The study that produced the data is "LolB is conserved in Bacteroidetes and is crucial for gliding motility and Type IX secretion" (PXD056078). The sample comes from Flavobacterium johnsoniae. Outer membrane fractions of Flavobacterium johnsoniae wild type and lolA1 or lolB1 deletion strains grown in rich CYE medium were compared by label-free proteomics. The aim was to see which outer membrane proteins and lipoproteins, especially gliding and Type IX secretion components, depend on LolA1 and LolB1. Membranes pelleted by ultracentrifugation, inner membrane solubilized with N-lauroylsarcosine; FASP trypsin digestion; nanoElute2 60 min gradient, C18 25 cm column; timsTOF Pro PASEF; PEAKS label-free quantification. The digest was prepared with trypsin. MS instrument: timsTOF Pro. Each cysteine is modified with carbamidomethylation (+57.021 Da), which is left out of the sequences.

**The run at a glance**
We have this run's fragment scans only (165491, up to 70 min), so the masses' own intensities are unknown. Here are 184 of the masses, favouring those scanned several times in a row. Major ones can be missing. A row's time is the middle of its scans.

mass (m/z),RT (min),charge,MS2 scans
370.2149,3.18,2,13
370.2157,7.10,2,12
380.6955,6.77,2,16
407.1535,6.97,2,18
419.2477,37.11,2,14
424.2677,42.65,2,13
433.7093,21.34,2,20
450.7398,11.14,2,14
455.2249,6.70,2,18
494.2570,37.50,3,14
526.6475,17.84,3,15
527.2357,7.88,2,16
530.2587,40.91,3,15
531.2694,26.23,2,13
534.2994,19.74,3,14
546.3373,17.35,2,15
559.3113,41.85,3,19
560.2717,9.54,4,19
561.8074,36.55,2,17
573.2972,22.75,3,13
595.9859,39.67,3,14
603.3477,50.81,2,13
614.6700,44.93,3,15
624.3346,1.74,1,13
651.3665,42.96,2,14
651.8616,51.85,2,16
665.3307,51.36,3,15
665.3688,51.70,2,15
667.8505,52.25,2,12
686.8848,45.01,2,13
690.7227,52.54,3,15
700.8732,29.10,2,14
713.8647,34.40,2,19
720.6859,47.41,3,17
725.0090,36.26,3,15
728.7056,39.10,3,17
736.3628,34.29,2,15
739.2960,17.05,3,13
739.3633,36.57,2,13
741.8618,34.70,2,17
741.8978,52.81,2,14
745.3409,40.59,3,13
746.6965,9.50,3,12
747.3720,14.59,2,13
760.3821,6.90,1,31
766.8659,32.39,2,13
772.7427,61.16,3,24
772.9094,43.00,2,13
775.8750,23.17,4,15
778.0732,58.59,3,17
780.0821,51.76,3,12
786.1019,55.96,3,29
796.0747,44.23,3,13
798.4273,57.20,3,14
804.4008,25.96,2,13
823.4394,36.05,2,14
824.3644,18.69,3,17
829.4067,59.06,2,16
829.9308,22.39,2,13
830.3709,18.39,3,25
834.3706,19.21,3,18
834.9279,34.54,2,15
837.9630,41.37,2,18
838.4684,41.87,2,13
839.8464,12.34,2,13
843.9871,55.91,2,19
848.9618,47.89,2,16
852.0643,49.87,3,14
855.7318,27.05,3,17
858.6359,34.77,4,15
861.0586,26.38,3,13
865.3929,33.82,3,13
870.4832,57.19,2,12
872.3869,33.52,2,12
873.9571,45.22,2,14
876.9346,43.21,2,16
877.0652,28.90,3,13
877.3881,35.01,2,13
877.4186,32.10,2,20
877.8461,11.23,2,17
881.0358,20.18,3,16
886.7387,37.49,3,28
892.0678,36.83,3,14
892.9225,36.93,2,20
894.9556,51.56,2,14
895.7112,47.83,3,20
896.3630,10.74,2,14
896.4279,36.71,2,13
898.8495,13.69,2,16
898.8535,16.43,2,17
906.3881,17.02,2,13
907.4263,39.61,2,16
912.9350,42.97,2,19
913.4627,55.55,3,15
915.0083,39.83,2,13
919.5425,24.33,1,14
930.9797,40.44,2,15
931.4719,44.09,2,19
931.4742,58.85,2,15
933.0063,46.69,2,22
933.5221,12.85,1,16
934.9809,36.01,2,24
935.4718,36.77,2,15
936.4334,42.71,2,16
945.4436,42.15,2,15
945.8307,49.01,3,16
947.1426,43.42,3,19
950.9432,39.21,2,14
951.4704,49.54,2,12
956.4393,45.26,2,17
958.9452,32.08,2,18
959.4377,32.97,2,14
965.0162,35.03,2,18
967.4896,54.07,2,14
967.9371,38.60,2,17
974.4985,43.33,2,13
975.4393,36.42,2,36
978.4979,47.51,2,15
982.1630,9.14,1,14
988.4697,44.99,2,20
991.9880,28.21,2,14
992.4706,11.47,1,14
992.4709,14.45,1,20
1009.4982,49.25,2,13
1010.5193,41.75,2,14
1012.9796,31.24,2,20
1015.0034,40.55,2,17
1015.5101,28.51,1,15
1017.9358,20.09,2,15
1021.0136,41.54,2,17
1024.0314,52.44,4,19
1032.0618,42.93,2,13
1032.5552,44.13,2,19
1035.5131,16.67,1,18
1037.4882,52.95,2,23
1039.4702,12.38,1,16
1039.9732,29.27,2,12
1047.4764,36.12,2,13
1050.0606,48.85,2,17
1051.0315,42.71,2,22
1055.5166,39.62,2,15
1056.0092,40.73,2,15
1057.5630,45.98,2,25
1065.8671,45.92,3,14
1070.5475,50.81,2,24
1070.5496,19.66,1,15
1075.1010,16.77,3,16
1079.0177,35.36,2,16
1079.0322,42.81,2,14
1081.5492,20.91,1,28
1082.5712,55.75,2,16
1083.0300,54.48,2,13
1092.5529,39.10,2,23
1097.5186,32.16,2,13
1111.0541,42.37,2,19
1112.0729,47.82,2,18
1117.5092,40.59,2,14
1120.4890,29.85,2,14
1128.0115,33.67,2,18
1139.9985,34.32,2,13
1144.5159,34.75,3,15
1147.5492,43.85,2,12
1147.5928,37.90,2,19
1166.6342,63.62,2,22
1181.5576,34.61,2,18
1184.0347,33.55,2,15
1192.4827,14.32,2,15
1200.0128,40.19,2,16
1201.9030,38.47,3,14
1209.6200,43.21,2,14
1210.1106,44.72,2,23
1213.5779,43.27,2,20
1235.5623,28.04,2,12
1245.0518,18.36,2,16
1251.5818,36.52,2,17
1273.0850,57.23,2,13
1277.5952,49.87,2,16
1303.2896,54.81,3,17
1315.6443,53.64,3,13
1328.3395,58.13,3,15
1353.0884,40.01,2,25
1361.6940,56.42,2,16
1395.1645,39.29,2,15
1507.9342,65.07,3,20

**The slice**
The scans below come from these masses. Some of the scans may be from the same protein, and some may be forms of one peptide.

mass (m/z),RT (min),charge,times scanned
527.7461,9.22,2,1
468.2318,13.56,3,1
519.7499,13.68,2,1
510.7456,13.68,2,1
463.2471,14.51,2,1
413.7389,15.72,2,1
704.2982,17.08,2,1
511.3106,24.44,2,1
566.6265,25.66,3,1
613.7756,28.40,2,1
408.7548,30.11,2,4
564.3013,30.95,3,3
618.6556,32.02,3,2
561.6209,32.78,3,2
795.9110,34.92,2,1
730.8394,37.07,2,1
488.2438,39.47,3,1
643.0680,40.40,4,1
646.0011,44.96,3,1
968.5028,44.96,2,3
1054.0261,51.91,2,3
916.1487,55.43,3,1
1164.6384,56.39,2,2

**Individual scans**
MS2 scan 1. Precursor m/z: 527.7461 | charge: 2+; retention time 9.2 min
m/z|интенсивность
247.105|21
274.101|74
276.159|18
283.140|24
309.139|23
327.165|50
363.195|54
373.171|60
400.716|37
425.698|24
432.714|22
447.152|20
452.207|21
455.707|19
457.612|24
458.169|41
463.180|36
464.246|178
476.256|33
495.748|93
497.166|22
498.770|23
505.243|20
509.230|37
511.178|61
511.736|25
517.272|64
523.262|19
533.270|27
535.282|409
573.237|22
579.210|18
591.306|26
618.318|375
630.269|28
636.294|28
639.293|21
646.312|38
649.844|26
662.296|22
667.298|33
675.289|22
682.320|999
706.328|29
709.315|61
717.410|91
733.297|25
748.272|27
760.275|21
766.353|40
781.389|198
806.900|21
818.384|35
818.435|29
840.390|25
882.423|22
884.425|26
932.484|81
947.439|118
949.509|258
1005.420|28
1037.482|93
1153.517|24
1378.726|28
Candidates, best first:
- GDTVM[+15.9949]ATSTR: 0.99
Source protein: Aconitase (SAMN05444388_11335, A0A1M5U7Q9)
Peak annotations: 363.195: y3, 464.246: y4, 535.282: y5, 682.320: y6, 781.389: y7, 882.423: y8, 274.101: b3, 373.171: b4, 517.272: y5-H2O, 618.318: y6-CH4SO, 818.435: y8-CH4SO, 432.714: y8-H2O++, 573.237: b6-H2O, 495.748: precursor-CH4SO++

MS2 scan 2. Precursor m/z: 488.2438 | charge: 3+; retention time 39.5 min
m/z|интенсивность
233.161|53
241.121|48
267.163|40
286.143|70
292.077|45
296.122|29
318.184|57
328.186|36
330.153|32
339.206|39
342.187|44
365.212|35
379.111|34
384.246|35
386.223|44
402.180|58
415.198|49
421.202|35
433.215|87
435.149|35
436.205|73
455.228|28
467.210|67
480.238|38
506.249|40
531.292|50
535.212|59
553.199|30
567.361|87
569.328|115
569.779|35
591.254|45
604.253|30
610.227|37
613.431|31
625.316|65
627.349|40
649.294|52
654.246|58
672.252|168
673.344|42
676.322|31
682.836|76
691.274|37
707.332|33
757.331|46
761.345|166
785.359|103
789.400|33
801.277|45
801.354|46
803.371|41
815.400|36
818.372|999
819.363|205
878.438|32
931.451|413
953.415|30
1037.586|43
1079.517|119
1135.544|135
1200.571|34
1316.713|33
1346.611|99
Candidates, best first:
- VDLGFIGSCMVHK: 0.90
Source protein: Aconitase (SAMN05444388_11335, A0A1M5U7Q9)
Peak annotations: 761.345: y6, 818.372: y7, 931.451: y8, 1135.544: y10, 328.186: b3, 789.400: b8, 801.354: y7-NH3, 1346.611: y12-NH3, 627.349: b6-H2O, 286.143: int. DLG, 318.184: int. LGF, 379.111: int. SCM

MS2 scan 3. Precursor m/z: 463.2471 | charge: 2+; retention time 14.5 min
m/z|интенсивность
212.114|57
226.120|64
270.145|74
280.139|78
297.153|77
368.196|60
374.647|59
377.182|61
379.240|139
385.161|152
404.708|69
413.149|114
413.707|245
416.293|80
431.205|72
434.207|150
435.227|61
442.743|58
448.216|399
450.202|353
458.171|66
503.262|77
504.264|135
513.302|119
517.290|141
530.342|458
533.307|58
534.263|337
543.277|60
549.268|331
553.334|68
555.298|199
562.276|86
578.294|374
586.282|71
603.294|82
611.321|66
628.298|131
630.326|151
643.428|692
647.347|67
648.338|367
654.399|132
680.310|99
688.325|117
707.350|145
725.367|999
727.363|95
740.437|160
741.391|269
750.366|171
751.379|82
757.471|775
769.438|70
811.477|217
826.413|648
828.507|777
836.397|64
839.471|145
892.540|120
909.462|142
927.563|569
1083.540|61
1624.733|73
Candidates, best first:
- VTFKGDMK: 0.99
Source protein: Aconitase (SAMN05444388_11335, A0A1M5U7Q9)
Peak annotations: 450.202: y4, 578.294: y5, 725.367: y6, 826.413: y7, 413.707: y7++, 533.307: b5, 648.338: b6, 707.350: y6-H2O, 404.708: y7-H2O++, 630.326: b6-H2O, 448.216: int. FKGD

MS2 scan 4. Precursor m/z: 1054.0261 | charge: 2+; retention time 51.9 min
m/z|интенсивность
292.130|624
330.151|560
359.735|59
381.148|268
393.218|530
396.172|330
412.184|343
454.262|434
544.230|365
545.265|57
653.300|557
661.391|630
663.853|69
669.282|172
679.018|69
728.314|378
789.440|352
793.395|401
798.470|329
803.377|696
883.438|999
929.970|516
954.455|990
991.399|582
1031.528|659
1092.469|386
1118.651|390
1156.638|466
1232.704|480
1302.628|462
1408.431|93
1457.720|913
Candidates, best first:
- ASICISEDDTLIESLEIAK: 0.60
Source protein: Aconitase (SAMN05444388_11335, A0A1M5U7Q9), if the peptide is right
Peak annotations: 789.440: y7, 545.265: b5, 991.399: b9, 1092.469: b10, 1457.720: y13-H2O

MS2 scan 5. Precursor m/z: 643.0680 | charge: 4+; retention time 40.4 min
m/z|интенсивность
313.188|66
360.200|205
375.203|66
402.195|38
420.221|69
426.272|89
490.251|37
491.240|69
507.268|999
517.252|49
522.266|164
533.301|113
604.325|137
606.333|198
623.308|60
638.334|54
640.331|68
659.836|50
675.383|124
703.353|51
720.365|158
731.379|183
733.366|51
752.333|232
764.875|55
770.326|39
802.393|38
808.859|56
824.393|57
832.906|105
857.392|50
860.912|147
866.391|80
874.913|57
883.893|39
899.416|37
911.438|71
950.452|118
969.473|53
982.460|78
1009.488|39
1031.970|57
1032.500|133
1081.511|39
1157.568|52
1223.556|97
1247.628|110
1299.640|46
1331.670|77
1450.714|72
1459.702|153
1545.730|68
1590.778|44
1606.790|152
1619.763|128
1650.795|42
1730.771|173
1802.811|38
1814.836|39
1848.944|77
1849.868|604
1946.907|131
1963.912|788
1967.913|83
Candidates, best first:
- DVVHATQAQMLHQFGGENVFQGR: 0.99
Source protein: Aconitase (SAMN05444388_11335, A0A1M5U7Q9)
Peak annotations: 360.200: y3, 507.268: y4, 606.333: y5, 720.365: y6, 1619.763: y14, 1946.907: y17, 522.266: b5, 623.308: b6, 950.452: b9, 1081.511: b10, 1331.670: b12, 1459.702: b13, 1606.790: b14, 860.912: b16++, 1849.868: b17, 1963.912: b18, 982.460: b18++, 703.353: y6-NH3, 733.366: b7-H2O, 375.203: int. VFQ

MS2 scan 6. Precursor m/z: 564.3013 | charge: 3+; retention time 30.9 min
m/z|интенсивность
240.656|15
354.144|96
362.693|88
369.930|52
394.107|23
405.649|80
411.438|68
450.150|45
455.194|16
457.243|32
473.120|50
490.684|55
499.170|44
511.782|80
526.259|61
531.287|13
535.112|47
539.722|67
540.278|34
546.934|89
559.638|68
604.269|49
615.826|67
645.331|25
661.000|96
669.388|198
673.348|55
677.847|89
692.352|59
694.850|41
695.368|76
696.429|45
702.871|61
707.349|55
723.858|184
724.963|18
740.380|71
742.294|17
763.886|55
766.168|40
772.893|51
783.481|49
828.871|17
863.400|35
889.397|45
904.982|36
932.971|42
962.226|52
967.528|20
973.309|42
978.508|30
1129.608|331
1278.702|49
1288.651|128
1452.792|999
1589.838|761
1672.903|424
Candidates, best first:
- THDTIRPLSFYGGVK: 0.99
Source protein: Aconitase (SAMN05444388_11335, A0A1M5U7Q9)
Peak annotations: 967.528: y9, 669.388: y12++, 1452.792: y13, 1589.838: y14, 354.144: b3, 455.194: b4, 362.693: b6++, 694.850: b12++, 772.893: b14++, 707.349: b6-NH3, 763.886: b14-H2O++

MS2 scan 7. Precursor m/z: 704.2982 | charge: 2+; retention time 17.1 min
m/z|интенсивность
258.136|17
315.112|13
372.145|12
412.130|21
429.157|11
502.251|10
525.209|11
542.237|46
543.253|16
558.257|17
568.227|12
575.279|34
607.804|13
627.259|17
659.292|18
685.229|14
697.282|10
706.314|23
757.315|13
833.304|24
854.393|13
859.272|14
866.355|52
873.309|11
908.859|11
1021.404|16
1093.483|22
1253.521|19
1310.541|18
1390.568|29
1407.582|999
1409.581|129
Candidates, best first:
- PGCNLCMGNQEK: 0.99
Source protein: Aconitase (SAMN05444388_11335, A0A1M5U7Q9)
Peak annotations: 575.279: y5, 706.314: y6, 866.355: y7, 1093.483: y9, 1253.521: y10, 627.259: y10++, 1310.541: y11, 315.112: b3, 429.157: b4, 542.237: b5, 833.304: b7, 558.257: y5-NH3, 412.130: b4-NH3, 525.209: b5-NH3, 873.309: b8-NH3, 1407.582: precursor

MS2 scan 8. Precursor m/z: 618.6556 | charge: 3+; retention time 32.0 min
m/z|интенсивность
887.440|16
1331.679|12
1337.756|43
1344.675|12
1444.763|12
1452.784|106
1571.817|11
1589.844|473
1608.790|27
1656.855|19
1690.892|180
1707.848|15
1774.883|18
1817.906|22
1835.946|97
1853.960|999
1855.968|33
Candidates, best first:
- YTHDTIRPLSFYGGVK: 0.99
Source protein: Aconitase (SAMN05444388_11335, A0A1M5U7Q9)
Peak annotations: 1337.756: y12, 1452.784: y13, 1589.844: y14, 1690.892: y15, 887.440: b7, 1331.679: b11, 1608.790: b14, 1707.848: b15, 1853.960: precursor

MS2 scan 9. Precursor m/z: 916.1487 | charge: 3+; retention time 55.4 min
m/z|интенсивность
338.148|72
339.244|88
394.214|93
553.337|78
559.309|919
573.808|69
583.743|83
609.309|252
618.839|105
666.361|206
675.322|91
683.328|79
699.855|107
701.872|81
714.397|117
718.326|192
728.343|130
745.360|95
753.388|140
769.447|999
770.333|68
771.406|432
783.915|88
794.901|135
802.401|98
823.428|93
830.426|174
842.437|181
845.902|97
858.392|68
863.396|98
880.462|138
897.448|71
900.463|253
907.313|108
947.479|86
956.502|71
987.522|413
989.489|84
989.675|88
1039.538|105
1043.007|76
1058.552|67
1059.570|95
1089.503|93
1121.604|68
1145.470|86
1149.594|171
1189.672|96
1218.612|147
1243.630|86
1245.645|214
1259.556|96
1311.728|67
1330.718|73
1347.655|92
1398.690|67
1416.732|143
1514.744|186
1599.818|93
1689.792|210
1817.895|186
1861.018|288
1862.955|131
Candidates, best first:
- GVAFGADSGTVALALATGEASMPIPESVK: 0.60
Source protein: Aconitase (SAMN05444388_11335, A0A1M5U7Q9), if the peptide is right
Peak annotations: 559.309: y5, 769.447: y7, 987.522: y9, 1058.552: y10, 1416.732: y14, 863.396: b10, 1330.718: b15, 1398.690: y14-H2O, 699.855: y14-H2O++, 1149.594: y24-NH3++

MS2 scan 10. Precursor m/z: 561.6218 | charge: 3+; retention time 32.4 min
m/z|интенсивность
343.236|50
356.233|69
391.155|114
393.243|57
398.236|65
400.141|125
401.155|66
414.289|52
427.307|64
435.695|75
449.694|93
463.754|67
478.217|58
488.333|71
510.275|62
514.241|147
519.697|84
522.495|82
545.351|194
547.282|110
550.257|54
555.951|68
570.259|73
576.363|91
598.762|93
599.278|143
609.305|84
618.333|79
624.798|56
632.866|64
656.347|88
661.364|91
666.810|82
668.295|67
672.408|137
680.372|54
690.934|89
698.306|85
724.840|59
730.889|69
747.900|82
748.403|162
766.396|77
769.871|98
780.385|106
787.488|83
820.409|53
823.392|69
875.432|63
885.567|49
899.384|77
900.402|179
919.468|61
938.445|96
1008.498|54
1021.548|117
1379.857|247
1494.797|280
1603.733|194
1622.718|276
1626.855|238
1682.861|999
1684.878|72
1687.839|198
Candidates, best first:
- GMDN[+0.9840]DKHVLQGLINK: 0.40
Source protein: Aconitase (SAMN05444388_11335, A0A1M5U7Q9), if the peptide is right
Peak annotations: 672.408: y6, 393.243: y7++, 632.866: y11++, 1494.797: y13, 747.900: y13++, 449.694: b8++, 570.259: b10++, 598.762: b11++, 391.155: b7-H2O++, 555.951: precursor-NH3+++, 1682.861: precursor

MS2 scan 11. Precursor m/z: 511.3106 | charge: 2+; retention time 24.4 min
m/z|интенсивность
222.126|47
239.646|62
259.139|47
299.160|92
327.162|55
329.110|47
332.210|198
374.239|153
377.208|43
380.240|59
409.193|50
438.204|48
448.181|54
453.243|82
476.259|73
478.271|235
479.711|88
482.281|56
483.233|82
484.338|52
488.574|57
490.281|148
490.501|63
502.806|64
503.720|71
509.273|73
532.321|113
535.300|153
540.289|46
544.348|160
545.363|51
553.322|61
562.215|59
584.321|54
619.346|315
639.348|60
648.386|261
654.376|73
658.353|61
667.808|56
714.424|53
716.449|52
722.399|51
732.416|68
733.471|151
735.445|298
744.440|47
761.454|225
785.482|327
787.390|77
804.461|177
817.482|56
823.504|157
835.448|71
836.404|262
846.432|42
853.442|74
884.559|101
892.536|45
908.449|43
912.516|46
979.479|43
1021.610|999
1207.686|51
Candidates, best first:
- HVLQGLINK: 0.99
Source protein: Aconitase (SAMN05444388_11335, A0A1M5U7Q9)
Peak annotations: 374.239: y3, 544.348: y5, 785.482: y7, 884.559: y8, 478.271: b4, 239.646: b4++, 535.300: b5, 648.386: b6, 761.454: b7, 332.210: b3-H2O, 744.440: b7-NH3, 733.471: a7, 502.806: precursor-NH3++

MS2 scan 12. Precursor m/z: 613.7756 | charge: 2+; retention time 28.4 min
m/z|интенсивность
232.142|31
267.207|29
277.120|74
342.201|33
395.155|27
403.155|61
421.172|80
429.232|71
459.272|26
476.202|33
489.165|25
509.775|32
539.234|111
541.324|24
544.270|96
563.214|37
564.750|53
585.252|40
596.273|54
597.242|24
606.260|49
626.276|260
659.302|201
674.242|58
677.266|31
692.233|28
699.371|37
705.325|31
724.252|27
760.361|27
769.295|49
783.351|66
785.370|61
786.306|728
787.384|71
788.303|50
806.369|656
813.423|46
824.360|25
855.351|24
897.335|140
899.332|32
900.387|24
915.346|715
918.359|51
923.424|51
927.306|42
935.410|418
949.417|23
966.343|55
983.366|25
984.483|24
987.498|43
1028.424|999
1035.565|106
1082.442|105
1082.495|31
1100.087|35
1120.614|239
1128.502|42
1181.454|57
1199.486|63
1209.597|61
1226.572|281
Candidates, best first:
- SGFEFDDNAPK: 0.99
Source protein: Aconitase (SAMN05444388_11335, A0A1M5U7Q9)
Peak annotations: 544.270: y5, 659.302: y6, 806.369: y7, 935.410: y8, 1082.495: y9, 421.172: b4, 983.366: b9, 403.155: b4-H2O, 966.343: b9-NH3

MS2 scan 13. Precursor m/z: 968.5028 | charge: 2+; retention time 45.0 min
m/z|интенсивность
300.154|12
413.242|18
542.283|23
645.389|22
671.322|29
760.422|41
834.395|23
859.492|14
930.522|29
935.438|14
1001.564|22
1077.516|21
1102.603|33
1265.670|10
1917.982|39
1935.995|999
Candidates, best first:
- TPTIEEYTAAVDGINLTK: 0.99
Source protein: Aconitase (SAMN05444388_11335, A0A1M5U7Q9)
Peak annotations: 645.389: y6, 760.422: y7, 859.492: y8, 930.522: y9, 1001.564: y10, 1102.603: y11, 1265.670: y12, 300.154: b3, 413.242: b4, 542.283: b5, 671.322: b6, 834.395: b7, 935.438: b8, 1077.516: b10, 1935.995: precursor

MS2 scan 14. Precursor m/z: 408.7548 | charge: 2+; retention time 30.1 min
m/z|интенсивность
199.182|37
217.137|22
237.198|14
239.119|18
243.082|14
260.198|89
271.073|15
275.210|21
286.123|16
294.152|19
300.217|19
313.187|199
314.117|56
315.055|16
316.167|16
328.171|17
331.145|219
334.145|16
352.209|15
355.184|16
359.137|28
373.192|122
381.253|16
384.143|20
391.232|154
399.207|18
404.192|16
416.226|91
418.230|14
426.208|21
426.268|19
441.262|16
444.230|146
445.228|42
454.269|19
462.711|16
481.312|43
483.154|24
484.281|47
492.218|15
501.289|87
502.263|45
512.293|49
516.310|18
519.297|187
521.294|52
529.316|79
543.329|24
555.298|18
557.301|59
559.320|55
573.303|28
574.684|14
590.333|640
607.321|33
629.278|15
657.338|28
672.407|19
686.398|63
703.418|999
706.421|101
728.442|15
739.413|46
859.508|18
Candidates, best first:
- ILAQMLK: 0.99
Source protein: Aconitase (SAMN05444388_11335, A0A1M5U7Q9)
Peak annotations: 260.198: y2, 391.232: y3, 519.297: y4, 590.333: y5, 703.418: y6, 352.209: y6++, 426.268: b4, 557.301: b5, 502.263: y4-NH3, 573.303: y5-NH3, 686.398: y6-NH3, 199.182: a2, 529.316: a5, 313.187: int. LAQ, 331.145: int. AQM, 373.192: int. QML

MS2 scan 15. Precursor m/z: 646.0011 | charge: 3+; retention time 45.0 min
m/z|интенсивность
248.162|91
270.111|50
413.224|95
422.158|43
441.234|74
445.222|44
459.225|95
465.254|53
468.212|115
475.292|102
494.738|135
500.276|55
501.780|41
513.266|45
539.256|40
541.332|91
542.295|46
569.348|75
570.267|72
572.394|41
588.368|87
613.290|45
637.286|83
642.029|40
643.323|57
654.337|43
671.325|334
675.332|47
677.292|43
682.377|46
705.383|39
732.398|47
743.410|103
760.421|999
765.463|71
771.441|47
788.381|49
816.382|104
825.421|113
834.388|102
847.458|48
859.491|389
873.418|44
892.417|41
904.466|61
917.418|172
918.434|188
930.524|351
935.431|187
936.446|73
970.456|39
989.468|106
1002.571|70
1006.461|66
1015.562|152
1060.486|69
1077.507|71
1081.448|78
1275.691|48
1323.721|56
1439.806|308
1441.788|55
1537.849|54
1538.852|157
The same neutral mass as scan 13, at another charge and at about the same time. Recurring here: scan 13's b6, b7, b8, b10, y7, y8 and y9.
Candidates, best first:
- TPTIEEYTAAVDGINLTK: 0.99
Source protein: Aconitase (SAMN05444388_11335, A0A1M5U7Q9)
Peak annotations: 248.162: y2, 475.292: y4, 588.368: y5, 760.421: y7, 859.491: y8, 930.524: y9, 671.325: b6, 834.388: b7, 935.431: b8, 1006.461: b9, 1077.507: b10, 816.382: b7-H2O, 917.418: b8-H2O, 422.158: int. EEY, 441.234: int. PTIE

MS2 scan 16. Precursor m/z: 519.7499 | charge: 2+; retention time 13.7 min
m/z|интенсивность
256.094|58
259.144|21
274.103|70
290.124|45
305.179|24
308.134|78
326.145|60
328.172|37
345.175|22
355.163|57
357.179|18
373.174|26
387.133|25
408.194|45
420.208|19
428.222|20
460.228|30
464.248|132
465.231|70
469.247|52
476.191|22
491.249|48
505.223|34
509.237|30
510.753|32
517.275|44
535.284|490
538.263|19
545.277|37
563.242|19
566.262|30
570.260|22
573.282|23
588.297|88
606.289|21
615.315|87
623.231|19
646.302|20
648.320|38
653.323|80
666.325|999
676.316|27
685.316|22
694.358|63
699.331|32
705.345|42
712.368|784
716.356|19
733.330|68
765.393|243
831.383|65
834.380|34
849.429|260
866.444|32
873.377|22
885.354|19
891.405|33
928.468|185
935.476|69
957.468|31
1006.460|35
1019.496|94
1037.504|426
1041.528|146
Against scan 1, the neutral mass is about 15.99 Da lighter. The peaks in common include that scan's b3, b4, y4 and y5. Moved by the same mass: scan 1's y6 to 666.325, y7 to 765.393, y8 to 866.444.
Candidates, best first:
- GDTVMATSTR: 0.99
Source protein: Aconitase (SAMN05444388_11335, A0A1M5U7Q9)
Peak annotations: 464.248: y4, 535.284: y5, 666.325: y6, 765.393: y7, 866.444: y8, 274.103: b3, 373.174: b4, 259.144: y2-NH3, 517.275: y5-H2O, 648.320: y6-H2O, 256.094: b3-H2O, 355.163: b4-H2O, 345.175: a4
Looks chimeric with: TSHPFYTGK/2 at m/z 519.26, with 326.145: b3, 615.315: y5, 712.368: y6, 733.330: b6, 834.380: b7, 849.429: y7, 891.405: b8

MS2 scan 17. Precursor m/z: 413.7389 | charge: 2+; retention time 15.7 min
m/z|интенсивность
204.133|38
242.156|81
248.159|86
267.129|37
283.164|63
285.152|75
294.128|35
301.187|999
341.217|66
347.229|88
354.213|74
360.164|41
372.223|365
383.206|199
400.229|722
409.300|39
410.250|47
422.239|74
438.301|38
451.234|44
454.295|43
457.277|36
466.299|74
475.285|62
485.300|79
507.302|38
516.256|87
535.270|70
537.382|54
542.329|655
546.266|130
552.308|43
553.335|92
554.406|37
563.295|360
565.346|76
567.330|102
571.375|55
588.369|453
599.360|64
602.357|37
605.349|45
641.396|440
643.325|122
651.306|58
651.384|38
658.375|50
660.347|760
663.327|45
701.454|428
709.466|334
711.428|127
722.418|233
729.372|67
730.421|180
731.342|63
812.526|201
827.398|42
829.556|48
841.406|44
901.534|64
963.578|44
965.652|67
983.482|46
Candidates, best first:
- NAVGIAPGK: 0.90
Source protein: Aconitase (SAMN05444388_11335, A0A1M5U7Q9)
Peak annotations: 204.133: y2, 301.187: y3, 372.223: y4, 485.300: y5, 542.329: y6, 641.396: y7, 285.152: b3, 354.213: y4-H2O, 605.349: b7-H2O, 341.217: int. AVGI

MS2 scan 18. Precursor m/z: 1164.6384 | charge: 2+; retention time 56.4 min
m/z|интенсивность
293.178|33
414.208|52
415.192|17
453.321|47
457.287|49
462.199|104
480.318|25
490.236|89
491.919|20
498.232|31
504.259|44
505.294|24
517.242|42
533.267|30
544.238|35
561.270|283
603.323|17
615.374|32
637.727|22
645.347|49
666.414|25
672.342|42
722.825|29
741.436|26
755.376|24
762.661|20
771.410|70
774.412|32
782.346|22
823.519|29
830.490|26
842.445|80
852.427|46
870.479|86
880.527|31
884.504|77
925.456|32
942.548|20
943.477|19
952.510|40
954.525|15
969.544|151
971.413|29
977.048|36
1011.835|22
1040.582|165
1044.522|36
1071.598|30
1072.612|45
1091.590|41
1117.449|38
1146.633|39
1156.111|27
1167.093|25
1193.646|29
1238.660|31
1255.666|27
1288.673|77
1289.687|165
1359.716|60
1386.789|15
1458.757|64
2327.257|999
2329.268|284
Candidates, best first:
- VEFNAPLVVAPPTYNIVDELK: 0.90
Source protein: Aconitase (SAMN05444388_11335, A0A1M5U7Q9)
Peak annotations: 504.259: y4, 603.323: y5, 1288.673: y11, 1359.716: y12, 1458.757: y13, 884.504: y16++, 977.048: y18++, 490.236: b4, 561.270: b5, 771.410: b7, 870.479: b8, 969.544: b9, 1040.582: b10, 544.238: b5-NH3, 952.510: b9-NH3, 1156.111: precursor-NH3++, 462.199: int. EFNA, 480.318: int. PLVVA

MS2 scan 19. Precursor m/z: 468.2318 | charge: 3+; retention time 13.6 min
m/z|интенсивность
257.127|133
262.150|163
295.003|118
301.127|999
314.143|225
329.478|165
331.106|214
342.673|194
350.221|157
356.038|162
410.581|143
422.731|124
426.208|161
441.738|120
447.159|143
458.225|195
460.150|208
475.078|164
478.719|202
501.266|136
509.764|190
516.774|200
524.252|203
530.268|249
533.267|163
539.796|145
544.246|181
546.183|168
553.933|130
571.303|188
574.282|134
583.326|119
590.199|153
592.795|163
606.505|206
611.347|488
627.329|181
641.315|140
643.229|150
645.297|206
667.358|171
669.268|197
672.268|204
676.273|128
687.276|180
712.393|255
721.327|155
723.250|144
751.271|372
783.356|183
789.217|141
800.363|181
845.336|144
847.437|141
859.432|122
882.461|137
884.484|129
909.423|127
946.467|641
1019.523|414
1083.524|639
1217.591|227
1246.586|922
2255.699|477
Candidates, best first:
- GVYHSM[+15.9949]TDVIHK: 0.99
Source protein: Aconitase (SAMN05444388_11335, A0A1M5U7Q9)
Peak annotations: 611.347: y5, 712.393: y6, 859.432: y7, 946.467: y8, 1083.524: y9, 1246.586: y10, 544.246: b5, 882.461: y8-CH4SO, 1019.523: y9-CH4SO, 533.267: y9-H2O++

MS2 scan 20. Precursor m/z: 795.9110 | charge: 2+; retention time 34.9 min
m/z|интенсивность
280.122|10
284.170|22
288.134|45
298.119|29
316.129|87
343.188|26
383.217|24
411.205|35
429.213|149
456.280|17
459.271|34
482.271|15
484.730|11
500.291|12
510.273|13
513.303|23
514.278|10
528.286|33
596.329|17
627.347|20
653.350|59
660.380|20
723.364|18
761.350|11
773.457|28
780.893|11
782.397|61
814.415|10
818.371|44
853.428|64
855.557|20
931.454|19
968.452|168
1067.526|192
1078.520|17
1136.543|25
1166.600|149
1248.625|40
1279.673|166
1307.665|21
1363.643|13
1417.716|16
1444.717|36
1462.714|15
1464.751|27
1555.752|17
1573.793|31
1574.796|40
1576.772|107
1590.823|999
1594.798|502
Compared with scan 2, the neutral mass is about 128.10 Da heavier. The peaks in common include scan 2's y6, y7 and y8. Shifted by that mass: that scan's b3 to 456.280 (b4 here).
Candidates, best first:
- KVDLGFIGSCMVHK: 0.90
Source protein: Aconitase (SAMN05444388_11335, A0A1M5U7Q9)
Peak annotations: 284.170: y2, 514.278: y4, 761.350: y6, 818.371: y7, 931.454: y8, 1078.520: y9, 1248.625: y11, 1363.643: y12, 1462.714: y13, 456.280: b4, 513.303: b5, 660.380: b6, 773.457: b7, 1307.665: b12, 1444.717: b13, 1590.823: precursor

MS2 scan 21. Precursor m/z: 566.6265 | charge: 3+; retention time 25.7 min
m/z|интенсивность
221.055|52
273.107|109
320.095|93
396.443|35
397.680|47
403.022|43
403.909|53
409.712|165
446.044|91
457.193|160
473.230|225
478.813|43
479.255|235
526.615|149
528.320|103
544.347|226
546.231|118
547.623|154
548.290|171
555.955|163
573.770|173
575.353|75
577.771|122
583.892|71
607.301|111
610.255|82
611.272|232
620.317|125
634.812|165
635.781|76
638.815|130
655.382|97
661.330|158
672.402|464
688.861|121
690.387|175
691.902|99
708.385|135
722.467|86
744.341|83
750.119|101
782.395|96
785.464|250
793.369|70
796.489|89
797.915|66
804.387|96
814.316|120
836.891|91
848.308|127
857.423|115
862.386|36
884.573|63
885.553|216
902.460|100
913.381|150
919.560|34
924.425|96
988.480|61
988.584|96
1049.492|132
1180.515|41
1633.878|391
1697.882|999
Against scan 11, this peptide measures about 676.25 Da heavier. The peaks in common include scan 11's y5 and y8. Shifted by that mass, divided by the ion's charge: that scan's b4++ to 577.771 (b10++ here).
Candidates, best first:
- GM[+15.9949]DNDKHVLQGLINK: 0.90
Source protein: Aconitase (SAMN05444388_11335, A0A1M5U7Q9)
Peak annotations: 544.347: y5, 672.402: y6, 884.573: y8, 575.353: y10++, 547.623: y14+++, 320.095: b3, 814.316: b7, 913.381: b8, 457.193: b8++, 577.771: b10++, 655.382: y6-NH3

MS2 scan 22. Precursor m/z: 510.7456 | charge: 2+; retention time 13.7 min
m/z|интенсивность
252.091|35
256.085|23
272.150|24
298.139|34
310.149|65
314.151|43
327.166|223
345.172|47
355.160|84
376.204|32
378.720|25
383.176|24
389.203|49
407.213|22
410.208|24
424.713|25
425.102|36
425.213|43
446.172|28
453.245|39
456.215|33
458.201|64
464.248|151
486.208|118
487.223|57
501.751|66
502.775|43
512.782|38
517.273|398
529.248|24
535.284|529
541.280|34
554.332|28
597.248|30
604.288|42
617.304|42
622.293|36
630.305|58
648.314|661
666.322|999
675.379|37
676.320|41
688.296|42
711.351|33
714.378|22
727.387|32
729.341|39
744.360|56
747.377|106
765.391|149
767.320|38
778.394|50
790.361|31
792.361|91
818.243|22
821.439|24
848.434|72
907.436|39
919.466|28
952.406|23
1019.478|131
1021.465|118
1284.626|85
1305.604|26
Against scan 16, the neutral mass is about 18.01 Da lighter. Shared peaks include scan 16's y4, y5, y6 and y7. Shifted by that mass: that scan's b4 to 355.160, y8 to 848.434.
Candidates, best first:
- GDT[-18.0106]VMATSTR: 0.85
Source protein: Aconitase (SAMN05444388_11335, A0A1M5U7Q9)
Peak annotations: 464.248: y4, 535.284: y5, 666.322: y6, 765.391: y7, 848.434: y8, 424.713: y8++, 355.160: b4, 486.208: b5, 517.273: y5-H2O, 648.314: y6-H2O, 747.377: y7-H2O, 327.166: a4, 298.139: int. DT[-18.0106]V, 314.151: int. T[-18.0106]VM

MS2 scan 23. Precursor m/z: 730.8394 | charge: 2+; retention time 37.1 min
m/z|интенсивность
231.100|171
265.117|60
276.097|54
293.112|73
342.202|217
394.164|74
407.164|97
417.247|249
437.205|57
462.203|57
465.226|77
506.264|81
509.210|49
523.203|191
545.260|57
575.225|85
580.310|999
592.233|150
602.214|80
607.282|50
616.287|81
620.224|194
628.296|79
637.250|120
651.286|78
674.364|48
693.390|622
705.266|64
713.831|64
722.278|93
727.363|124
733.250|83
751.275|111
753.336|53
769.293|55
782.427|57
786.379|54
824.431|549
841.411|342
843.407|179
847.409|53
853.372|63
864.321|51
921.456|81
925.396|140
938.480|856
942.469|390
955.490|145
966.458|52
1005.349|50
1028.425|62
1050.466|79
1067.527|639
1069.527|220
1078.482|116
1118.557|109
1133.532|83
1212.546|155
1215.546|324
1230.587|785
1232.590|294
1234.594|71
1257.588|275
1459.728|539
Candidates, best first:
- TEYENMLYLER: 0.99
Source protein: Aconitase (SAMN05444388_11335, A0A1M5U7Q9)
Peak annotations: 417.247: y3, 580.310: y4, 693.390: y5, 824.431: y6, 938.480: y7, 1067.527: y8, 1230.587: y9, 231.100: b2, 394.164: b3, 523.203: b4, 637.250: b5, 921.456: y7-NH3, 607.282: y9-NH3++, 620.224: b5-NH3, 751.275: b6-NH3, 265.117: int. EY-CO, 293.112: int. EY

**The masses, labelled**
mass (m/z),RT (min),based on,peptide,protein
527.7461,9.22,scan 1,GDTVM[+15.9949]ATSTR,Aconitase (A0A1M5U7Q9)
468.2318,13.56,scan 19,GVYHSM[+15.9949]TDVIHK,Aconitase (A0A1M5U7Q9)
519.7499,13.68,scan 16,GDTVMATSTR,Aconitase (A0A1M5U7Q9)
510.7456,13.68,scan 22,GDT[-18.0106]VMATSTR,Aconitase (A0A1M5U7Q9)
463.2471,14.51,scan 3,VTFKGDMK,Aconitase (A0A1M5U7Q9)
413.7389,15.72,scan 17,NAVGIAPGK,Aconitase (A0A1M5U7Q9)
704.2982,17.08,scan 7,PGCNLCMGNQEK,Aconitase (A0A1M5U7Q9)
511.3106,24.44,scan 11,HVLQGLINK,Aconitase (A0A1M5U7Q9)
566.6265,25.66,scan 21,GM[+15.9949]DNDKHVLQGLINK,Aconitase (A0A1M5U7Q9)
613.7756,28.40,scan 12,SGFEFDDNAPK,Aconitase (A0A1M5U7Q9)
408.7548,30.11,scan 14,ILAQMLK,Aconitase (A0A1M5U7Q9)
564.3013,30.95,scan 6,THDTIRPLSFYGGVK,Aconitase (A0A1M5U7Q9)
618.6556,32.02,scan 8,YTHDTIRPLSFYGGVK,Aconitase (A0A1M5U7Q9)
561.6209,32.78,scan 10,GMDN[+0.9840]DKHVLQGLINK (only a guess),"Aconitase (A0A1M5U7Q9), if the peptide is right"
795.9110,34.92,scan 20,KVDLGFIGSCMVHK,Aconitase (A0A1M5U7Q9)
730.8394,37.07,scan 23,TEYENMLYLER,Aconitase (A0A1M5U7Q9)
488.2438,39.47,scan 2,VDLGFIGSCMVHK,Aconitase (A0A1M5U7Q9)
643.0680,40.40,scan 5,DVVHATQAQMLHQFGGENVFQGR,Aconitase (A0A1M5U7Q9)
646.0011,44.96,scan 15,TPTIEEYTAAVDGINLTK,Aconitase (A0A1M5U7Q9)
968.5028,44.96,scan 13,TPTIEEYTAAVDGINLTK,Aconitase (A0A1M5U7Q9)
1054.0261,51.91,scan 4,ASICISEDDTLIESLEIAK (uncertain),"Aconitase (A0A1M5U7Q9), if the peptide is right"
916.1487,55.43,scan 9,GVAFGADSGTVALALATGEASMPIPESVK (uncertain),"Aconitase (A0A1M5U7Q9), if the peptide is right"
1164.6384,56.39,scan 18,VEFNAPLVVAPPTYNIVDELK,Aconitase (A0A1M5U7Q9)

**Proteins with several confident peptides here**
- Scans 1, 2, 3, 5, 6, 7, 8, 11, 12, 13, 14, 15, 16, 17, 18, 19, 20, 21, 22 and 23: 17 peptides of Aconitase (SAMN05444388_11335, A0A1M5U7Q9). These scans cover residues 415-423, 506-517, 571-578, 585-607, 663-677, 731-760, 765-771, 780-800, 812-822, 827-849, 853-862 and 896-913 of its 923 residues. Scans 4, 9 and 10 may belong here too.